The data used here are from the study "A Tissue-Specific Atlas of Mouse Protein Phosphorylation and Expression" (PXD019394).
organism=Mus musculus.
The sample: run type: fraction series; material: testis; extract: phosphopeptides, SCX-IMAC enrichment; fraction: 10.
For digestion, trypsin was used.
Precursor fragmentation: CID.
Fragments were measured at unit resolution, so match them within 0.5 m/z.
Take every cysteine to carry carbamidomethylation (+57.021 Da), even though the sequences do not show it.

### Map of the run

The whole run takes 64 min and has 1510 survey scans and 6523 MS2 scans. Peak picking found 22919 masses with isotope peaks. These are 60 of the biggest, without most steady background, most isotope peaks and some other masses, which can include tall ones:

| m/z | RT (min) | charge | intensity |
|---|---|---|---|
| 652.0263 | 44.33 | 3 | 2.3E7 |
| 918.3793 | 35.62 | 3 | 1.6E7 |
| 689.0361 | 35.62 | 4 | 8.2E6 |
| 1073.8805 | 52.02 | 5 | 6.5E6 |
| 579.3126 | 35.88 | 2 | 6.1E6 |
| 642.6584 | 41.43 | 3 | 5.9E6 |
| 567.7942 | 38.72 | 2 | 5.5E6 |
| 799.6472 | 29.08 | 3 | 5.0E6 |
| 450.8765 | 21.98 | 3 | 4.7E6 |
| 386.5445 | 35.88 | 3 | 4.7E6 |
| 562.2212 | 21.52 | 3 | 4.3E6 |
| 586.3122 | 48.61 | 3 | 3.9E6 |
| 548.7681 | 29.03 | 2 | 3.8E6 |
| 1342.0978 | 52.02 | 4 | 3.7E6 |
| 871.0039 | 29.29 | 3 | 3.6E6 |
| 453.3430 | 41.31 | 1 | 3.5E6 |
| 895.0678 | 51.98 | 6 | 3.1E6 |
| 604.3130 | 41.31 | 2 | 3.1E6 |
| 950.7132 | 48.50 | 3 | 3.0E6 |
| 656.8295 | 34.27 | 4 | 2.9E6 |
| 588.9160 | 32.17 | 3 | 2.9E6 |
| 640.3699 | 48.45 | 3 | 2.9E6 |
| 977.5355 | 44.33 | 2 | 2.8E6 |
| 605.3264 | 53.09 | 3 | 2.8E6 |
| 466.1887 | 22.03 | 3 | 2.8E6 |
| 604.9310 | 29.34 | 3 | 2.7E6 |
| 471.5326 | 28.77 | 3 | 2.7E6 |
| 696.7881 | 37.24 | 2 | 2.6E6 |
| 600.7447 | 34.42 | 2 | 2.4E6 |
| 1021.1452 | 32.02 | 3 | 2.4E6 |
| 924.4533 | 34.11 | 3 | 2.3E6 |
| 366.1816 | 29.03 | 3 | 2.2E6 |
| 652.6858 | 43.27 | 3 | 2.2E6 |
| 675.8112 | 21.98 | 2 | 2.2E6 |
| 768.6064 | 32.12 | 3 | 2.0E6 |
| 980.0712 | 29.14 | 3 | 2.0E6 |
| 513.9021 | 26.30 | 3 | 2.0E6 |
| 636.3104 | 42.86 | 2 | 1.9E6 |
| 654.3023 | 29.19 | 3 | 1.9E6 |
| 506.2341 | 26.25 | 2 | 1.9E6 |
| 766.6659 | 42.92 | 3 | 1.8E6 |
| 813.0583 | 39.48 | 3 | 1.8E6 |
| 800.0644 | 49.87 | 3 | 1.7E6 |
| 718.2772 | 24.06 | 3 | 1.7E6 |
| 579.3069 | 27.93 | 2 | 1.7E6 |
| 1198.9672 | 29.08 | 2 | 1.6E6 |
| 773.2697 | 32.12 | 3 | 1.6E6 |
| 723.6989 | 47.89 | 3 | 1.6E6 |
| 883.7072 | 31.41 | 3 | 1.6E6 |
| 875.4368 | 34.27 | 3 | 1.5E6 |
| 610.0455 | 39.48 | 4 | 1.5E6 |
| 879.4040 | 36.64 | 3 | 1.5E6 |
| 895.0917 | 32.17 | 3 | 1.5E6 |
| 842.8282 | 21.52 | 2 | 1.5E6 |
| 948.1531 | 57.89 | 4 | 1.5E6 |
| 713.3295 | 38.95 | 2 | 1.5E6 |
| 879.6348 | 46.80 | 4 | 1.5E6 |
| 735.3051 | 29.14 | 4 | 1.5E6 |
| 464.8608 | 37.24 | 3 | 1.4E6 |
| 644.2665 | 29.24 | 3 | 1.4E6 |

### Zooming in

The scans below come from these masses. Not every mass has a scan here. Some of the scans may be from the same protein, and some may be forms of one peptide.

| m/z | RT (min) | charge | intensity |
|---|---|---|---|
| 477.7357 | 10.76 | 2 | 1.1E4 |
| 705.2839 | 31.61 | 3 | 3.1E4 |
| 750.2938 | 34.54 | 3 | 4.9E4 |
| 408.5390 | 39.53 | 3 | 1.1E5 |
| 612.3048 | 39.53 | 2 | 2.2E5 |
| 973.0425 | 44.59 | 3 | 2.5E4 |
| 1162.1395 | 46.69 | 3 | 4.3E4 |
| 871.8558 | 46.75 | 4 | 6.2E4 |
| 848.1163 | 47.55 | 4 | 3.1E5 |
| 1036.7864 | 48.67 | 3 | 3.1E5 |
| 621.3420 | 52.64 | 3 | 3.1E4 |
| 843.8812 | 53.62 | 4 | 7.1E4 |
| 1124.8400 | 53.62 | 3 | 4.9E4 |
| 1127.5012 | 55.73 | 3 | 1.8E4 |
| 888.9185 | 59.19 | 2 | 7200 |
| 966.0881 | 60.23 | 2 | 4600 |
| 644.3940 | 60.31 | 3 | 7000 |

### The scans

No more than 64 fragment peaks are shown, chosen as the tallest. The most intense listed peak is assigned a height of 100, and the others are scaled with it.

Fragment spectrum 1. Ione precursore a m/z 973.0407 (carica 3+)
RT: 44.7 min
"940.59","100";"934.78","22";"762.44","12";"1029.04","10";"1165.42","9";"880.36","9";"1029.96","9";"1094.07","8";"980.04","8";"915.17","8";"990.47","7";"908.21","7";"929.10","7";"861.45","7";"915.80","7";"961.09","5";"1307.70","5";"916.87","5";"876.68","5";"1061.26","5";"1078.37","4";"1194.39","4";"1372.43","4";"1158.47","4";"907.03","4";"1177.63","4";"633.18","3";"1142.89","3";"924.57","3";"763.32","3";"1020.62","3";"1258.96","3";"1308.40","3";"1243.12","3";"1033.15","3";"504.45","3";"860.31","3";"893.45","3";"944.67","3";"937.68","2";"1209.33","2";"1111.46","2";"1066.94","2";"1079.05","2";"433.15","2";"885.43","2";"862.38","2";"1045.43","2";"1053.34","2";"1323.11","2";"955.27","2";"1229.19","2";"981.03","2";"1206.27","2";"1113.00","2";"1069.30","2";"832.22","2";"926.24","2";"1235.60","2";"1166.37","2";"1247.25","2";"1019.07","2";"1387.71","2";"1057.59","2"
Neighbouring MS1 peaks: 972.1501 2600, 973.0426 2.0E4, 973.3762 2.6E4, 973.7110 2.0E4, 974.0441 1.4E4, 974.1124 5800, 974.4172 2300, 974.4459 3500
Fragment matches: {"504.45": "y4", "633.18": "y5 +E", "762.44": "y6 +E", "861.45": "y7 +V", "990.47": "y8 +E", "1177.63": "y19²⁺", "1165.42": "b9", "929.10": "b14²⁺", "1029.04": "b16²⁺ +AE", "1243.12": "b20²⁺", "1307.70": "b21²⁺ +E", "980.04": "b16-H3PO4²⁺", "1094.07": "b18-H3PO4²⁺", "1158.47": "b19-H3PO4²⁺", "1323.11": "b22-H3PO4²⁺", "940.59": "prec-H3PO4³⁺", "763.32": "y6 M+1", "862.38": "y7 M+1", "1166.37": "b9 M+1"}
Candidate: RMYLEDDELS[+79.9663]NS[+79.9663]NEAEVEEAEER
Confidence: 0.95

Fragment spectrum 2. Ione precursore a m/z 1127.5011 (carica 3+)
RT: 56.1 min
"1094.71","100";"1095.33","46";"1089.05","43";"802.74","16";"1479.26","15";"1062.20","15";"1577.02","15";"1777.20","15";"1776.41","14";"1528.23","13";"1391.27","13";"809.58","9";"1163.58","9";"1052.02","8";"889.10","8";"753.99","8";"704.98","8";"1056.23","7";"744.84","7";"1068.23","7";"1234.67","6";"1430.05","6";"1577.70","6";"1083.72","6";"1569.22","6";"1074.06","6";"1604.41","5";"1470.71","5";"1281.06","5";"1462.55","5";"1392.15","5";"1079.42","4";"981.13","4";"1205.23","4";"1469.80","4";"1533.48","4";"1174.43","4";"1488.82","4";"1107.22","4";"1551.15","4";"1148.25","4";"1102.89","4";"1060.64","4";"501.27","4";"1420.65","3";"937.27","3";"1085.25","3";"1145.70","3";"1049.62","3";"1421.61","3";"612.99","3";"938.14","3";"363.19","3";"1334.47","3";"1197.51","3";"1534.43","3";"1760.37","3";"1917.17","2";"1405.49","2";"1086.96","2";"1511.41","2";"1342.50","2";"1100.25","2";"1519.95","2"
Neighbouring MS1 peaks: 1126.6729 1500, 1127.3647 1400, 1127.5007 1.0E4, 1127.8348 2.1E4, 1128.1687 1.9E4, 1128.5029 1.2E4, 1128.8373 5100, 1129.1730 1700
Fragment matches: {"501.27": "y4", "1604.41": "y13", "802.74": "y13²⁺", "981.13": "y16²⁺ +INE", "1074.06": "y17²⁺ +W", "1281.06": "y21²⁺", "1479.26": "y25²⁺", "1577.02": "y27²⁺ +PV", "1052.02": "y27³⁺", "1163.58": "b11", "1234.67": "b12 +A", "1420.65": "b13 +W", "889.10": "b16²⁺ +INE", "1086.96": "b20²⁺", "753.99": "y13-H3PO4²⁺", "1060.64": "y18-H3PO4²⁺", "1174.43": "y20-H3PO4²⁺", "1430.05": "y25-H3PO4²⁺", "1528.23": "y27-H3PO4²⁺", "1145.70": "b11-H2O", "1334.47": "b24-H3PO4²⁺", "1094.71": "prec-H3PO4³⁺", "1421.61": "b13 M+1"}
Candidate: KVPVPEGLDLDAWINEPPSDS[+79.9663]ES[+79.9663]EDEKPK
Confidence: 0.60
Alternative assignments: KVPVPEGLDLDAWINEPPS[+79.9663]DSES[+79.9663]EDEKPK, 0.20; KVPVPEGLDLDAWINEPPS[+79.9663]DS[+79.9663]ESEDEKPK, 0.15

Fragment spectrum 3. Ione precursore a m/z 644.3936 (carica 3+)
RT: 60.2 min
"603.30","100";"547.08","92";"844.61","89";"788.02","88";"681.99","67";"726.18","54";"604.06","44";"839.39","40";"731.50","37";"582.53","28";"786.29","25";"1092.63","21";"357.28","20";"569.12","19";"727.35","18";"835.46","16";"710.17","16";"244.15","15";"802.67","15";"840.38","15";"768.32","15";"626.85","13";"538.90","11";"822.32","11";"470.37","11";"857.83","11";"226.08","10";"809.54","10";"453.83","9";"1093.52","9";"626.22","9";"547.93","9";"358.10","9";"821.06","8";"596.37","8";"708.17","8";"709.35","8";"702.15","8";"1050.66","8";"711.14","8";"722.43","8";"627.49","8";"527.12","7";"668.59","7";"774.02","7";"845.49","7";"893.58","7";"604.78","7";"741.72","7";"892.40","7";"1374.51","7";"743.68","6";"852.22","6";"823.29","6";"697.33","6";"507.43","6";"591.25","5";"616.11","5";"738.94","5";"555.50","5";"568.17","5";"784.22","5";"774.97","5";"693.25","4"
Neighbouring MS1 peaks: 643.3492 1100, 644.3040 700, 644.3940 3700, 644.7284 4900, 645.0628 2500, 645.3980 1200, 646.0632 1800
Fragment matches: {"244.15": "y2 +PK", "357.28": "y3 +L", "470.37": "y4 +L", "569.12": "y5 +V", "768.32": "y7 +QA", "1092.63": "y10 +PNI", "547.08": "y10²⁺", "603.30": "y11²⁺ +L", "710.17": "y14²⁺ +GGV", "774.02": "y15²⁺ +Q", "809.54": "y16²⁺ +A", "627.49": "b7", "726.18": "b8 +V", "839.39": "b9 +L", "1050.66": "b11 +PN", "582.53": "b12²⁺ +I", "681.99": "b14²⁺ +QA", "731.50": "b15²⁺ +V", "788.02": "b16²⁺ +L", "844.61": "b17²⁺ +L", "226.08": "y2-H2O", "722.43": "b15-H2O²⁺", "835.46": "b17-H2O²⁺", "727.35": "b8 M+1", "840.38": "b9 M+1", "1093.52": "y10 M+1"}
Candidate: VTIAQGGVLPNIQAVLLPK
Confidence: 0.99

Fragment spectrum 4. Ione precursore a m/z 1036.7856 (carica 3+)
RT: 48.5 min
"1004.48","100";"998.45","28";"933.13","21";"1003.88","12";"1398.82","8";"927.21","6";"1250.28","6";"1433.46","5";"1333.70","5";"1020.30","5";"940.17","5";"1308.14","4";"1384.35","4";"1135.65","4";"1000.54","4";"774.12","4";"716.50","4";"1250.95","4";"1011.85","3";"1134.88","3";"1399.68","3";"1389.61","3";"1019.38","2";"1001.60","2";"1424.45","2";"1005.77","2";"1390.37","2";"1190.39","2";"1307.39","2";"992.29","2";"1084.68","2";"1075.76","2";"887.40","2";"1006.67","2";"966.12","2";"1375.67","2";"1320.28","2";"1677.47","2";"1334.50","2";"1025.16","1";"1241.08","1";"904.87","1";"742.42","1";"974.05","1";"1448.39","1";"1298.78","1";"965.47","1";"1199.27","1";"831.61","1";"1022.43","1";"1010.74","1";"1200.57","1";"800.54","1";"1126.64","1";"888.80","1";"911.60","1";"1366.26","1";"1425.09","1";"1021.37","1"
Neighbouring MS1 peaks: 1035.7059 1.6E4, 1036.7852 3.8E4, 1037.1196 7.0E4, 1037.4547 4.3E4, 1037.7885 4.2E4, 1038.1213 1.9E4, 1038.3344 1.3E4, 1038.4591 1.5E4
Fragment matches: {"1000.54": "y8", "716.50": "y12²⁺", "774.12": "y13²⁺ +D", "940.17": "y16²⁺ +GCD", "1020.30": "y17²⁺ +C", "1134.88": "y19²⁺ +TE", "1250.28": "y21²⁺ +TE", "1398.82": "y24-H3PO4²⁺", "933.13": "y24-H3PO4³⁺", "1005.77": "b18-H3PO4²⁺", "1384.35": "b24-H3PO4²⁺", "1004.48": "prec-H3PO4³⁺", "1001.60": "y8 M+1"}
Candidate: TLLS[+79.9663]DTETECGCDDSKTDISWLKEPK
Confidence: 0.40
Alternative assignments: TLLSDT[+79.9663]ETECGCDDSKTDISWLKEPK, 0.30; T[+79.9663]LLSDTETECGCDDSKTDISWLKEPK, 0.15; TLLSDTET[+79.9663]ECGCDDSKTDISWLKEPK, 0.15

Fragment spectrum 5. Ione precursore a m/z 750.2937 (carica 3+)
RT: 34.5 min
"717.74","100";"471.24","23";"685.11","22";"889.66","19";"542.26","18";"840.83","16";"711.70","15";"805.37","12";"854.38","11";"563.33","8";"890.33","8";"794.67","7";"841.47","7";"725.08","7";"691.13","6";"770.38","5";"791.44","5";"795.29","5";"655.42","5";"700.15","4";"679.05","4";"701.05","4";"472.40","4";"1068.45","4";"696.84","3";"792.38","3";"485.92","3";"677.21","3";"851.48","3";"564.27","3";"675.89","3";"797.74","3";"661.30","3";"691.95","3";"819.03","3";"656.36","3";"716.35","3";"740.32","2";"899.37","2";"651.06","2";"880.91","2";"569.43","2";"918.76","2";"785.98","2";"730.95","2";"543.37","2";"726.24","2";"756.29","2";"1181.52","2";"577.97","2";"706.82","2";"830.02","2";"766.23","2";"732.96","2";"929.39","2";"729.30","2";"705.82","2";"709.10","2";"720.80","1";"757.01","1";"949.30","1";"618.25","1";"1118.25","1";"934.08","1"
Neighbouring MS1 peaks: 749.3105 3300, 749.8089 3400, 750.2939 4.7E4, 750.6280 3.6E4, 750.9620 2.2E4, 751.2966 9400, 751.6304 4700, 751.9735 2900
Fragment matches: {"471.24": "y4", "542.26": "y5 +A", "655.42": "y6 +I", "770.38": "y7 +D", "899.37": "y8 +E", "851.48": "y14²⁺", "661.30": "b5", "1068.45": "b8 +PT[+79.9663]E", "675.89": "b10²⁺ +S[+79.9663]D", "797.74": "b12²⁺ +ED", "854.38": "b13²⁺ +I", "563.33": "b5-H3PO4", "485.92": "b8-H3PO4²⁺", "569.43": "b9-H3PO4²⁺", "691.13": "b11-H3PO4²⁺", "805.37": "b13-H3PO4²⁺", "840.83": "b14-H3PO4²⁺", "889.66": "b14²⁺ or b15-H3PO4²⁺", "717.74": "prec-H3PO4³⁺", "472.40": "y4 M+1", "543.37": "y5 M+1", "564.27": "b5-H3PO4 M+1", "656.36": "y6 M+1"}
Candidate: RHS[+79.9663]SLPT[+79.9663]ES[+79.9663]DEDIAPAQR
Confidence: 0.50
Alternative assignments: RHSS[+79.9663]LPT[+79.9663]ES[+79.9663]DEDIAPAQR, 0.45

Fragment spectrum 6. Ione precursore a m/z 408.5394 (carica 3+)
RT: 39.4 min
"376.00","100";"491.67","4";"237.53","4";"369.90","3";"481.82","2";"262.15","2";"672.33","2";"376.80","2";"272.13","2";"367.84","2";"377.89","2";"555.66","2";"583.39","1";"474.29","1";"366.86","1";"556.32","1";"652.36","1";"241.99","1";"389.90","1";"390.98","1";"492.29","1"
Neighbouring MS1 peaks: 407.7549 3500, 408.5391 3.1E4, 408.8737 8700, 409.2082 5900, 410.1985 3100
Fragment matches: {"262.15": "y2 +SR", "237.53": "y4²⁺ +PD", "491.67": "y8²⁺", "481.82": "b8²⁺", "652.36": "b6-H3PO4", "376.00": "prec-H3PO4³⁺"}
Candidate: LKIDLS[+79.9663]PDSR
Confidence: 0.99

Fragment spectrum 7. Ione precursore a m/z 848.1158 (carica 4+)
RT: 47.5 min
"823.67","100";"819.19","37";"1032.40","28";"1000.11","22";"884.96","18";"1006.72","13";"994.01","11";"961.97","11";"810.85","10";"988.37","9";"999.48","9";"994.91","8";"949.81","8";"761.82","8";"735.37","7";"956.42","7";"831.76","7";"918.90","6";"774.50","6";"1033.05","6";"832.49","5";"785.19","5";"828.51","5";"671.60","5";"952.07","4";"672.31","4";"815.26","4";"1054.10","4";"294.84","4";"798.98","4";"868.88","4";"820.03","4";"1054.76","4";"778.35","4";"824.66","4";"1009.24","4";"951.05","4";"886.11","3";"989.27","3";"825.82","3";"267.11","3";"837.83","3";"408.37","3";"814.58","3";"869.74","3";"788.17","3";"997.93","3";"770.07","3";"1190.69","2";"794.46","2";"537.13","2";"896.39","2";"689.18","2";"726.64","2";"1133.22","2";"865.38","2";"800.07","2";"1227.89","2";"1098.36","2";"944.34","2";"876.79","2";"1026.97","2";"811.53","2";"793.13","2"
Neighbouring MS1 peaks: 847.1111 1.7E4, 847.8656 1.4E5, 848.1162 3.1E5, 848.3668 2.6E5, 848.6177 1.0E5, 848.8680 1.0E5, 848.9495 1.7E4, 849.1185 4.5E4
Fragment matches: {"884.96": "y15²⁺", "1006.72": "y17²⁺ +NE", "1190.69": "y20²⁺ +S[+79.9663]NS", "1032.40": "y26³⁺", "408.37": "b3 +MYL", "537.13": "b4 +E", "896.39": "b7 +DDE", "810.85": "b13²⁺", "961.97": "y25-H3PO4³⁺", "999.48": "y26-H3PO4³⁺", "267.11": "a2", "823.67": "prec-H3PO4⁴⁺"}
Candidate: MYLEDDELS[+79.9663]NSNEAEVEEAEEREHLLSK at M+1
Confidence: 0.60
Alternative assignments: MYLEDDELSNS[+79.9663]NEAEVEEAEEREHLLSK at M+1, 0.30

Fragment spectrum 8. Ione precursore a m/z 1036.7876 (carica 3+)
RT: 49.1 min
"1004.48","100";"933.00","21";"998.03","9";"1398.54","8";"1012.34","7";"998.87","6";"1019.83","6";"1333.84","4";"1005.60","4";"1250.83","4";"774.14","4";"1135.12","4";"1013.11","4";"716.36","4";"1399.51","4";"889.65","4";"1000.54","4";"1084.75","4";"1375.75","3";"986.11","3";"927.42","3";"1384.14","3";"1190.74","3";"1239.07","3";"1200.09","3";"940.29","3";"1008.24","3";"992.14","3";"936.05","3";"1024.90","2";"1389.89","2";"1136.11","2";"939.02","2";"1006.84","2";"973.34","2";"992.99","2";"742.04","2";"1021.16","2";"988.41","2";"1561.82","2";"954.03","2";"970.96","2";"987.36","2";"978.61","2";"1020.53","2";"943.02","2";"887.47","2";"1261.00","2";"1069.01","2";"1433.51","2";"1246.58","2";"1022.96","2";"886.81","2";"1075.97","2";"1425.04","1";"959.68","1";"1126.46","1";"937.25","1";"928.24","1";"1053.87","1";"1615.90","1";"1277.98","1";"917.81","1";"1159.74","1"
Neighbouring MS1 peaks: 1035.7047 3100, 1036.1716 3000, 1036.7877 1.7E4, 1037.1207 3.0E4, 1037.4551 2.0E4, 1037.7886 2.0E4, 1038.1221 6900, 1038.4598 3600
Fragment matches: {"1000.54": "y8", "716.36": "y12²⁺", "774.14": "y13²⁺ +D", "1084.75": "y18²⁺", "1135.12": "y19²⁺ +T", "1398.54": "y24-H3PO4²⁺", "933.00": "y24-H3PO4³⁺", "1384.14": "b24-H3PO4²⁺", "1004.48": "prec-H3PO4³⁺"}
Candidate: TLLS[+79.9663]DTETECGCDDSKTDISWLKEPK
Confidence: 0.60
Alternative assignments: TLLSDT[+79.9663]ETECGCDDSKTDISWLKEPK, 0.10; TLLSDTET[+79.9663]ECGCDDSKTDISWLKEPK, 0.10; T[+79.9663]LLSDTETECGCDDSKTDISWLKEPK, 0.10

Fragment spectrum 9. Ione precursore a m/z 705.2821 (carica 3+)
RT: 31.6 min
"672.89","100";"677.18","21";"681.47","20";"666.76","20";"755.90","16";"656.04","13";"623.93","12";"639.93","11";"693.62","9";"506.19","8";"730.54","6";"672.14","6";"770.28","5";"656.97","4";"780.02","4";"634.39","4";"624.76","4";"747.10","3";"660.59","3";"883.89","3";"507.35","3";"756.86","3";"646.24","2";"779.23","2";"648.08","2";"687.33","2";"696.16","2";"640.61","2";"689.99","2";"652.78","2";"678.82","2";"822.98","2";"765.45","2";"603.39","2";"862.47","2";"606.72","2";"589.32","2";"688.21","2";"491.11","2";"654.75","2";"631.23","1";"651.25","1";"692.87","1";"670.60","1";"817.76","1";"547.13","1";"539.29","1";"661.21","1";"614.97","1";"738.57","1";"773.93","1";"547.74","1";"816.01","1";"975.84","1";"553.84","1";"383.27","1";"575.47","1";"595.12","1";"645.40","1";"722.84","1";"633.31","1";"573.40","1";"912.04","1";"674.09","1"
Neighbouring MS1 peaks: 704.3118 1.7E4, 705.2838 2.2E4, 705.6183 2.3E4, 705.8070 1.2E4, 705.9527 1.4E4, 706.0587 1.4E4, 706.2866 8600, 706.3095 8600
Fragment matches: {"506.19": "y4", "770.28": "y6 +PS[+79.9663]", "779.23": "y12²⁺", "656.04": "y5-NH3", "623.93": "b12-H3PO4²⁺", "755.90": "b14-H3PO4²⁺", "507.35": "y4 M+1", "656.97": "y5-NH3 M+1"}
Candidate: [-17.0265]-QSPSSSPTHERS[+79.9663]PS[+79.9663]PSFR
Confidence: 0.95

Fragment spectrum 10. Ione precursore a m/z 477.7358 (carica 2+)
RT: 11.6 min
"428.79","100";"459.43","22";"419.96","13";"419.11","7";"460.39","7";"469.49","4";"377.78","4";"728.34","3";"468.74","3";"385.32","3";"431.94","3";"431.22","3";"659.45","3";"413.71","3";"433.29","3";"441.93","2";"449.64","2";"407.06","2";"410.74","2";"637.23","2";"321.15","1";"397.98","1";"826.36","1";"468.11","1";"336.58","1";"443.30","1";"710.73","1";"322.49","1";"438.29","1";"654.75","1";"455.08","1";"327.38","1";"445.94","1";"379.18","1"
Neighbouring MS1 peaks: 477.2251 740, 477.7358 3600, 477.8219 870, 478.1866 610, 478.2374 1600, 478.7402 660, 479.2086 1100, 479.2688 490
Fragment matches: no ion series assigned
Candidate: no confident match

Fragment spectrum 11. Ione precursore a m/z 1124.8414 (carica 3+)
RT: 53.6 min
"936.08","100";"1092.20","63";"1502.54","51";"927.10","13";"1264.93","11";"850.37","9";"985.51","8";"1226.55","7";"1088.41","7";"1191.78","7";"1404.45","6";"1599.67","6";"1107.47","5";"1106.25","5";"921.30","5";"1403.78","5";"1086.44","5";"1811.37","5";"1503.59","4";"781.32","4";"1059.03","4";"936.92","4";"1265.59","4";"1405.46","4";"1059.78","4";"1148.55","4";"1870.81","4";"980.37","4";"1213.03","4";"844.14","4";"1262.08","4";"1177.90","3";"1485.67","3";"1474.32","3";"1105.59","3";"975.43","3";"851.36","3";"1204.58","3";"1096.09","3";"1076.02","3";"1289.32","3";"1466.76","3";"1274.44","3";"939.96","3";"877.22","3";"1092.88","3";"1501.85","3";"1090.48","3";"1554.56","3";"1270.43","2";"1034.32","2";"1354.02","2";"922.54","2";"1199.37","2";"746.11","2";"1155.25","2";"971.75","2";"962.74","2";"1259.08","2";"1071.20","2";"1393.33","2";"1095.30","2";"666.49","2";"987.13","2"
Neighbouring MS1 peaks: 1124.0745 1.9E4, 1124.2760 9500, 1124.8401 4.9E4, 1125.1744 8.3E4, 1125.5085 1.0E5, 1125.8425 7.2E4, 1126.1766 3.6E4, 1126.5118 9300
Fragment matches: {"850.37": "y7", "1107.47": "y9 +WA", "1270.43": "y10 +Y", "1870.81": "y15", "936.08": "y15²⁺", "985.51": "y16²⁺ +V", "1264.93": "y21²⁺", "844.14": "b6", "975.43": "b7 +M", "1088.41": "b8 +I", "1274.44": "b10 +GE", "1502.54": "b12 +EV", "1226.55": "b19²⁺", "1466.76": "b24²⁺", "1090.48": "y9-NH3", "927.10": "y15-H2O²⁺", "877.22": "b7-H3PO4", "1404.45": "b12-H3PO4", "1213.03": "b20-H3PO4²⁺", "1092.20": "prec-H3PO4³⁺", "851.36": "y7 M+1", "1405.46": "b12-H3PO4 M+1", "1503.59": "b12 M+1"}
Candidate: LRS[+79.9663]YEDMIGEEVPPDQYYWAPLAQHER
Confidence: 0.95

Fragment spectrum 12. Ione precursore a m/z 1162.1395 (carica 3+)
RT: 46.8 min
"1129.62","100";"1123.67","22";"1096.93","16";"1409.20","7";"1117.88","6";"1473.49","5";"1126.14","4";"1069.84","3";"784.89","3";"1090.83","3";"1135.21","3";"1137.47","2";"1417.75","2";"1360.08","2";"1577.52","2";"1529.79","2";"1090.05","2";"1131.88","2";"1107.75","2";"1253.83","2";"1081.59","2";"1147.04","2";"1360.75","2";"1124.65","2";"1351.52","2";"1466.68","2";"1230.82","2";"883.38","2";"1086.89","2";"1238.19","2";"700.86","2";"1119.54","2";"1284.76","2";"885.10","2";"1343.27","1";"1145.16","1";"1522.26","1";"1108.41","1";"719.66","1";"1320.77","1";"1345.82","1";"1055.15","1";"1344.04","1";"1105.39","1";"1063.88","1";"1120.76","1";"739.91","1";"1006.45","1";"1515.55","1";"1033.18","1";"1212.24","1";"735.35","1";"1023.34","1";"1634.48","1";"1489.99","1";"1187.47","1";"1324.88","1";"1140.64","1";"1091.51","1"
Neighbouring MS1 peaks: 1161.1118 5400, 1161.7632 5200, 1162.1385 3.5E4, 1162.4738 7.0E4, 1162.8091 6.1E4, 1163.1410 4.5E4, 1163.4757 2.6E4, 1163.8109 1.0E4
Fragment matches: {"784.89": "y13²⁺", "1090.05": "y18²⁺", "1409.20": "y23²⁺", "1473.49": "b11", "1137.47": "b18²⁺", "1360.08": "y23-H3PO4²⁺", "1417.75": "y24-H3PO4²⁺", "1577.52": "b26-H3PO4²⁺", "1123.67": "y9-NH3 or b19-H3PO4²⁺", "1129.62": "prec-H3PO4³⁺"}
Candidate: M[+15.9949]YLEDDELS[+79.9663]NS[+79.9663]NEAEVEEAEEREHLLSK
Confidence: 0.95

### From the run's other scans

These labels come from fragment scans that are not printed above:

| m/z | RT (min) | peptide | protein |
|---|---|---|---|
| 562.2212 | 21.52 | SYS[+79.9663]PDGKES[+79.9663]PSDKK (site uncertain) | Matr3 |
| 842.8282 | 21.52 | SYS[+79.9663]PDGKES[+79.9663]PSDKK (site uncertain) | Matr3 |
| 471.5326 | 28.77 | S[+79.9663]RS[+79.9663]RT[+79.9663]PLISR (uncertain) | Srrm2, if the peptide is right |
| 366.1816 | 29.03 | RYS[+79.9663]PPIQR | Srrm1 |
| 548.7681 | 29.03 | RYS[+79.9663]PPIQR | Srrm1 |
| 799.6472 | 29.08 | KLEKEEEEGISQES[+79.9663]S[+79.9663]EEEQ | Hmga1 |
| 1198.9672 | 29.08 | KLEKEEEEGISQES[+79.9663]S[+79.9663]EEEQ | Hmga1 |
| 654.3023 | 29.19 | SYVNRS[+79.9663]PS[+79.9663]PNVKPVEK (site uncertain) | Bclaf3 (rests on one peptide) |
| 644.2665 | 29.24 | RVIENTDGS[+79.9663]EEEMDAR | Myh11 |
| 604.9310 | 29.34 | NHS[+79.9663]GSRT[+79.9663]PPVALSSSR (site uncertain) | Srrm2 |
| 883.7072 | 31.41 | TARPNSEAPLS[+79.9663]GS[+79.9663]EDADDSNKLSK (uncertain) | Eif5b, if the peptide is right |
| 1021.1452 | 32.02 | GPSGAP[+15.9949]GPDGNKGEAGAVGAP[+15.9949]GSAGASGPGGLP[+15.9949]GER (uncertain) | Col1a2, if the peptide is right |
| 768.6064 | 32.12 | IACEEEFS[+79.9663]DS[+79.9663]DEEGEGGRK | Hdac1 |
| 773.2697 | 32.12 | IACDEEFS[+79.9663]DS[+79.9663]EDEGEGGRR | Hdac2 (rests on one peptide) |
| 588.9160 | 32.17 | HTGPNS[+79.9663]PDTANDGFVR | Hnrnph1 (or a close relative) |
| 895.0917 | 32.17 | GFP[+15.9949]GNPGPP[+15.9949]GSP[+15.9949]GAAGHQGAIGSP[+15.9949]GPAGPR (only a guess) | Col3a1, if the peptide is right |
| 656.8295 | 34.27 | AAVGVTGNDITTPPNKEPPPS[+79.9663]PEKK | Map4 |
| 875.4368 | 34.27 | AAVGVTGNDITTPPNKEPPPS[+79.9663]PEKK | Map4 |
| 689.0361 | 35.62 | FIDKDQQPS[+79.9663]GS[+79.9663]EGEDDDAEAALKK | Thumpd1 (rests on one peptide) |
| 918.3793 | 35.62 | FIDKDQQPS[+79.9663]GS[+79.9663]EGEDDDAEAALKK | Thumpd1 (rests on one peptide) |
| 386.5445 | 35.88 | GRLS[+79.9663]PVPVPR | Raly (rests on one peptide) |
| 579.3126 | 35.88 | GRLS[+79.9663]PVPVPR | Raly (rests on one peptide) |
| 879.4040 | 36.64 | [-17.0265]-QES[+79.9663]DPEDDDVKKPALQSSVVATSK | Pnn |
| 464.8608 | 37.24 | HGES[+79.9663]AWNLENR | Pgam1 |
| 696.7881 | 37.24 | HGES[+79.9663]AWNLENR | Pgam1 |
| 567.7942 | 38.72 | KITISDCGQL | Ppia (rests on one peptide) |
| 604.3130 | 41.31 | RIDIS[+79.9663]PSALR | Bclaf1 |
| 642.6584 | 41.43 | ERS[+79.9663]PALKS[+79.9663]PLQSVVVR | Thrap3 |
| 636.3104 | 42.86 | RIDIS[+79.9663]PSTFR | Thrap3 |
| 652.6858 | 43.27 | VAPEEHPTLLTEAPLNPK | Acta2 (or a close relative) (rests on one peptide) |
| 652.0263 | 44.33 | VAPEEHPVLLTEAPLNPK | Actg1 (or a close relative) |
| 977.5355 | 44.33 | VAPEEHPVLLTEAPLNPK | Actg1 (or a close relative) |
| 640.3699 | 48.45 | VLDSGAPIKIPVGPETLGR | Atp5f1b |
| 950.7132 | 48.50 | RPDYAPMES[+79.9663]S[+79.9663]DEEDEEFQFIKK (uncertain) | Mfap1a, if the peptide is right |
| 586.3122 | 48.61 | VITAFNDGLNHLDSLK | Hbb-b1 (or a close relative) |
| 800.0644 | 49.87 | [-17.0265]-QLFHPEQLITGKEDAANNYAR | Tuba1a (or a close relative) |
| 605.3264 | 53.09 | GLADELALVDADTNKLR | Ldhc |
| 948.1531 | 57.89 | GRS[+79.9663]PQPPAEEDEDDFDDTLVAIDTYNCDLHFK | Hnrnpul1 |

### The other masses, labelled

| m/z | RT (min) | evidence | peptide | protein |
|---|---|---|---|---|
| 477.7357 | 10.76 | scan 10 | no label | - |
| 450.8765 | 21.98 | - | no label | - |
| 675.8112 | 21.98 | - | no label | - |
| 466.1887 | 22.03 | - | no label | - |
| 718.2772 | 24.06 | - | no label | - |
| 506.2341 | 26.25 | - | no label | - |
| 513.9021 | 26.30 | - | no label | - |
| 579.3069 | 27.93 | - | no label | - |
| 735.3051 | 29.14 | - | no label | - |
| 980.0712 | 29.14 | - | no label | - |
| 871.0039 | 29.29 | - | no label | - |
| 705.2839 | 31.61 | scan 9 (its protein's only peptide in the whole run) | [-17.0265]-QSPSSSPTHERS[+79.9663]PS[+79.9663]PSFR | Pcyt1a (rests on one peptide) |
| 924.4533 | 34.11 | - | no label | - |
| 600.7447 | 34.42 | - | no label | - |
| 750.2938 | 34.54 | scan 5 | RHS[+79.9663]SLPT[+79.9663]ES[+79.9663]DEDIAPAQR (site uncertain) | Ap3d1 |
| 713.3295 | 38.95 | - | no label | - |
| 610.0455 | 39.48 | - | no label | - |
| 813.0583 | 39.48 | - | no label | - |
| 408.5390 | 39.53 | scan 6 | LKIDLS[+79.9663]PDSR | Taf7l2 |
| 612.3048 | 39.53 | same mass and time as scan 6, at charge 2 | LKIDLS[+79.9663]PDSR | Taf7l2 |
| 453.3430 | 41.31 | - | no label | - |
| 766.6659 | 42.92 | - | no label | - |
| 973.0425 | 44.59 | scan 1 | RMYLEDDELS[+79.9663]NS[+79.9663]NEAEVEEAEER | Sycp2 |
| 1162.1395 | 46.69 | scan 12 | M[+15.9949]YLEDDELS[+79.9663]NS[+79.9663]NEAEVEEAEEREHLLSK | Sycp2 |
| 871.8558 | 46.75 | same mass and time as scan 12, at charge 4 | M[+15.9949]YLEDDELS[+79.9663]NS[+79.9663]NEAEVEEAEEREHLLSK | Sycp2 |
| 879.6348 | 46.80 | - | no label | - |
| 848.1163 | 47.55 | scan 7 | MYLEDDELS[+79.9663]NSNEAEVEEAEEREHLLSK at M+1 (site uncertain) | Sycp2 |
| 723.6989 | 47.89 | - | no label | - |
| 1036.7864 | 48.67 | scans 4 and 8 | TLLS[+79.9663]DTETECGCDDSKTDISWLKEPK (site uncertain) | Sycp2 |
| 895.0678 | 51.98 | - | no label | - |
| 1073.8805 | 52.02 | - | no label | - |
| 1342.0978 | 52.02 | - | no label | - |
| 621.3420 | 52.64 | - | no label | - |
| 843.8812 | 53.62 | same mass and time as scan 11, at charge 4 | LRS[+79.9663]YEDMIGEEVPPDQYYWAPLAQHER | Ctnnd1 |
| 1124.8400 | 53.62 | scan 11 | LRS[+79.9663]YEDMIGEEVPPDQYYWAPLAQHER | Ctnnd1 |
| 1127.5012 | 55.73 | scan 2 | KVPVPEGLDLDAWINEPPSDS[+79.9663]ES[+79.9663]EDEKPK (site uncertain) | Ap3d1 |
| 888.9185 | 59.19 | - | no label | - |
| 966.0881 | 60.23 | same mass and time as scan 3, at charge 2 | VTIAQGGVLPNIQAVLLPK | H2ax (or a close relative) |
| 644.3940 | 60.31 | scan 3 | VTIAQGGVLPNIQAVLLPK | H2ax (or a close relative) |

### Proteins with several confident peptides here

- Scans 1, 4, 7, 8 and 12: 3 peptides of Synaptonemal complex protein 2 (Sycp2, Q9CUU3). These scans cover residues 911-936 and 1266-1294 of its 1500 residues.
- Scans 2 and 5: 2 peptides of AP-3 complex subunit delta-1 (Ap3d1, O54774). These scans cover residues 614-642 and 752-769 of its 1199 residues.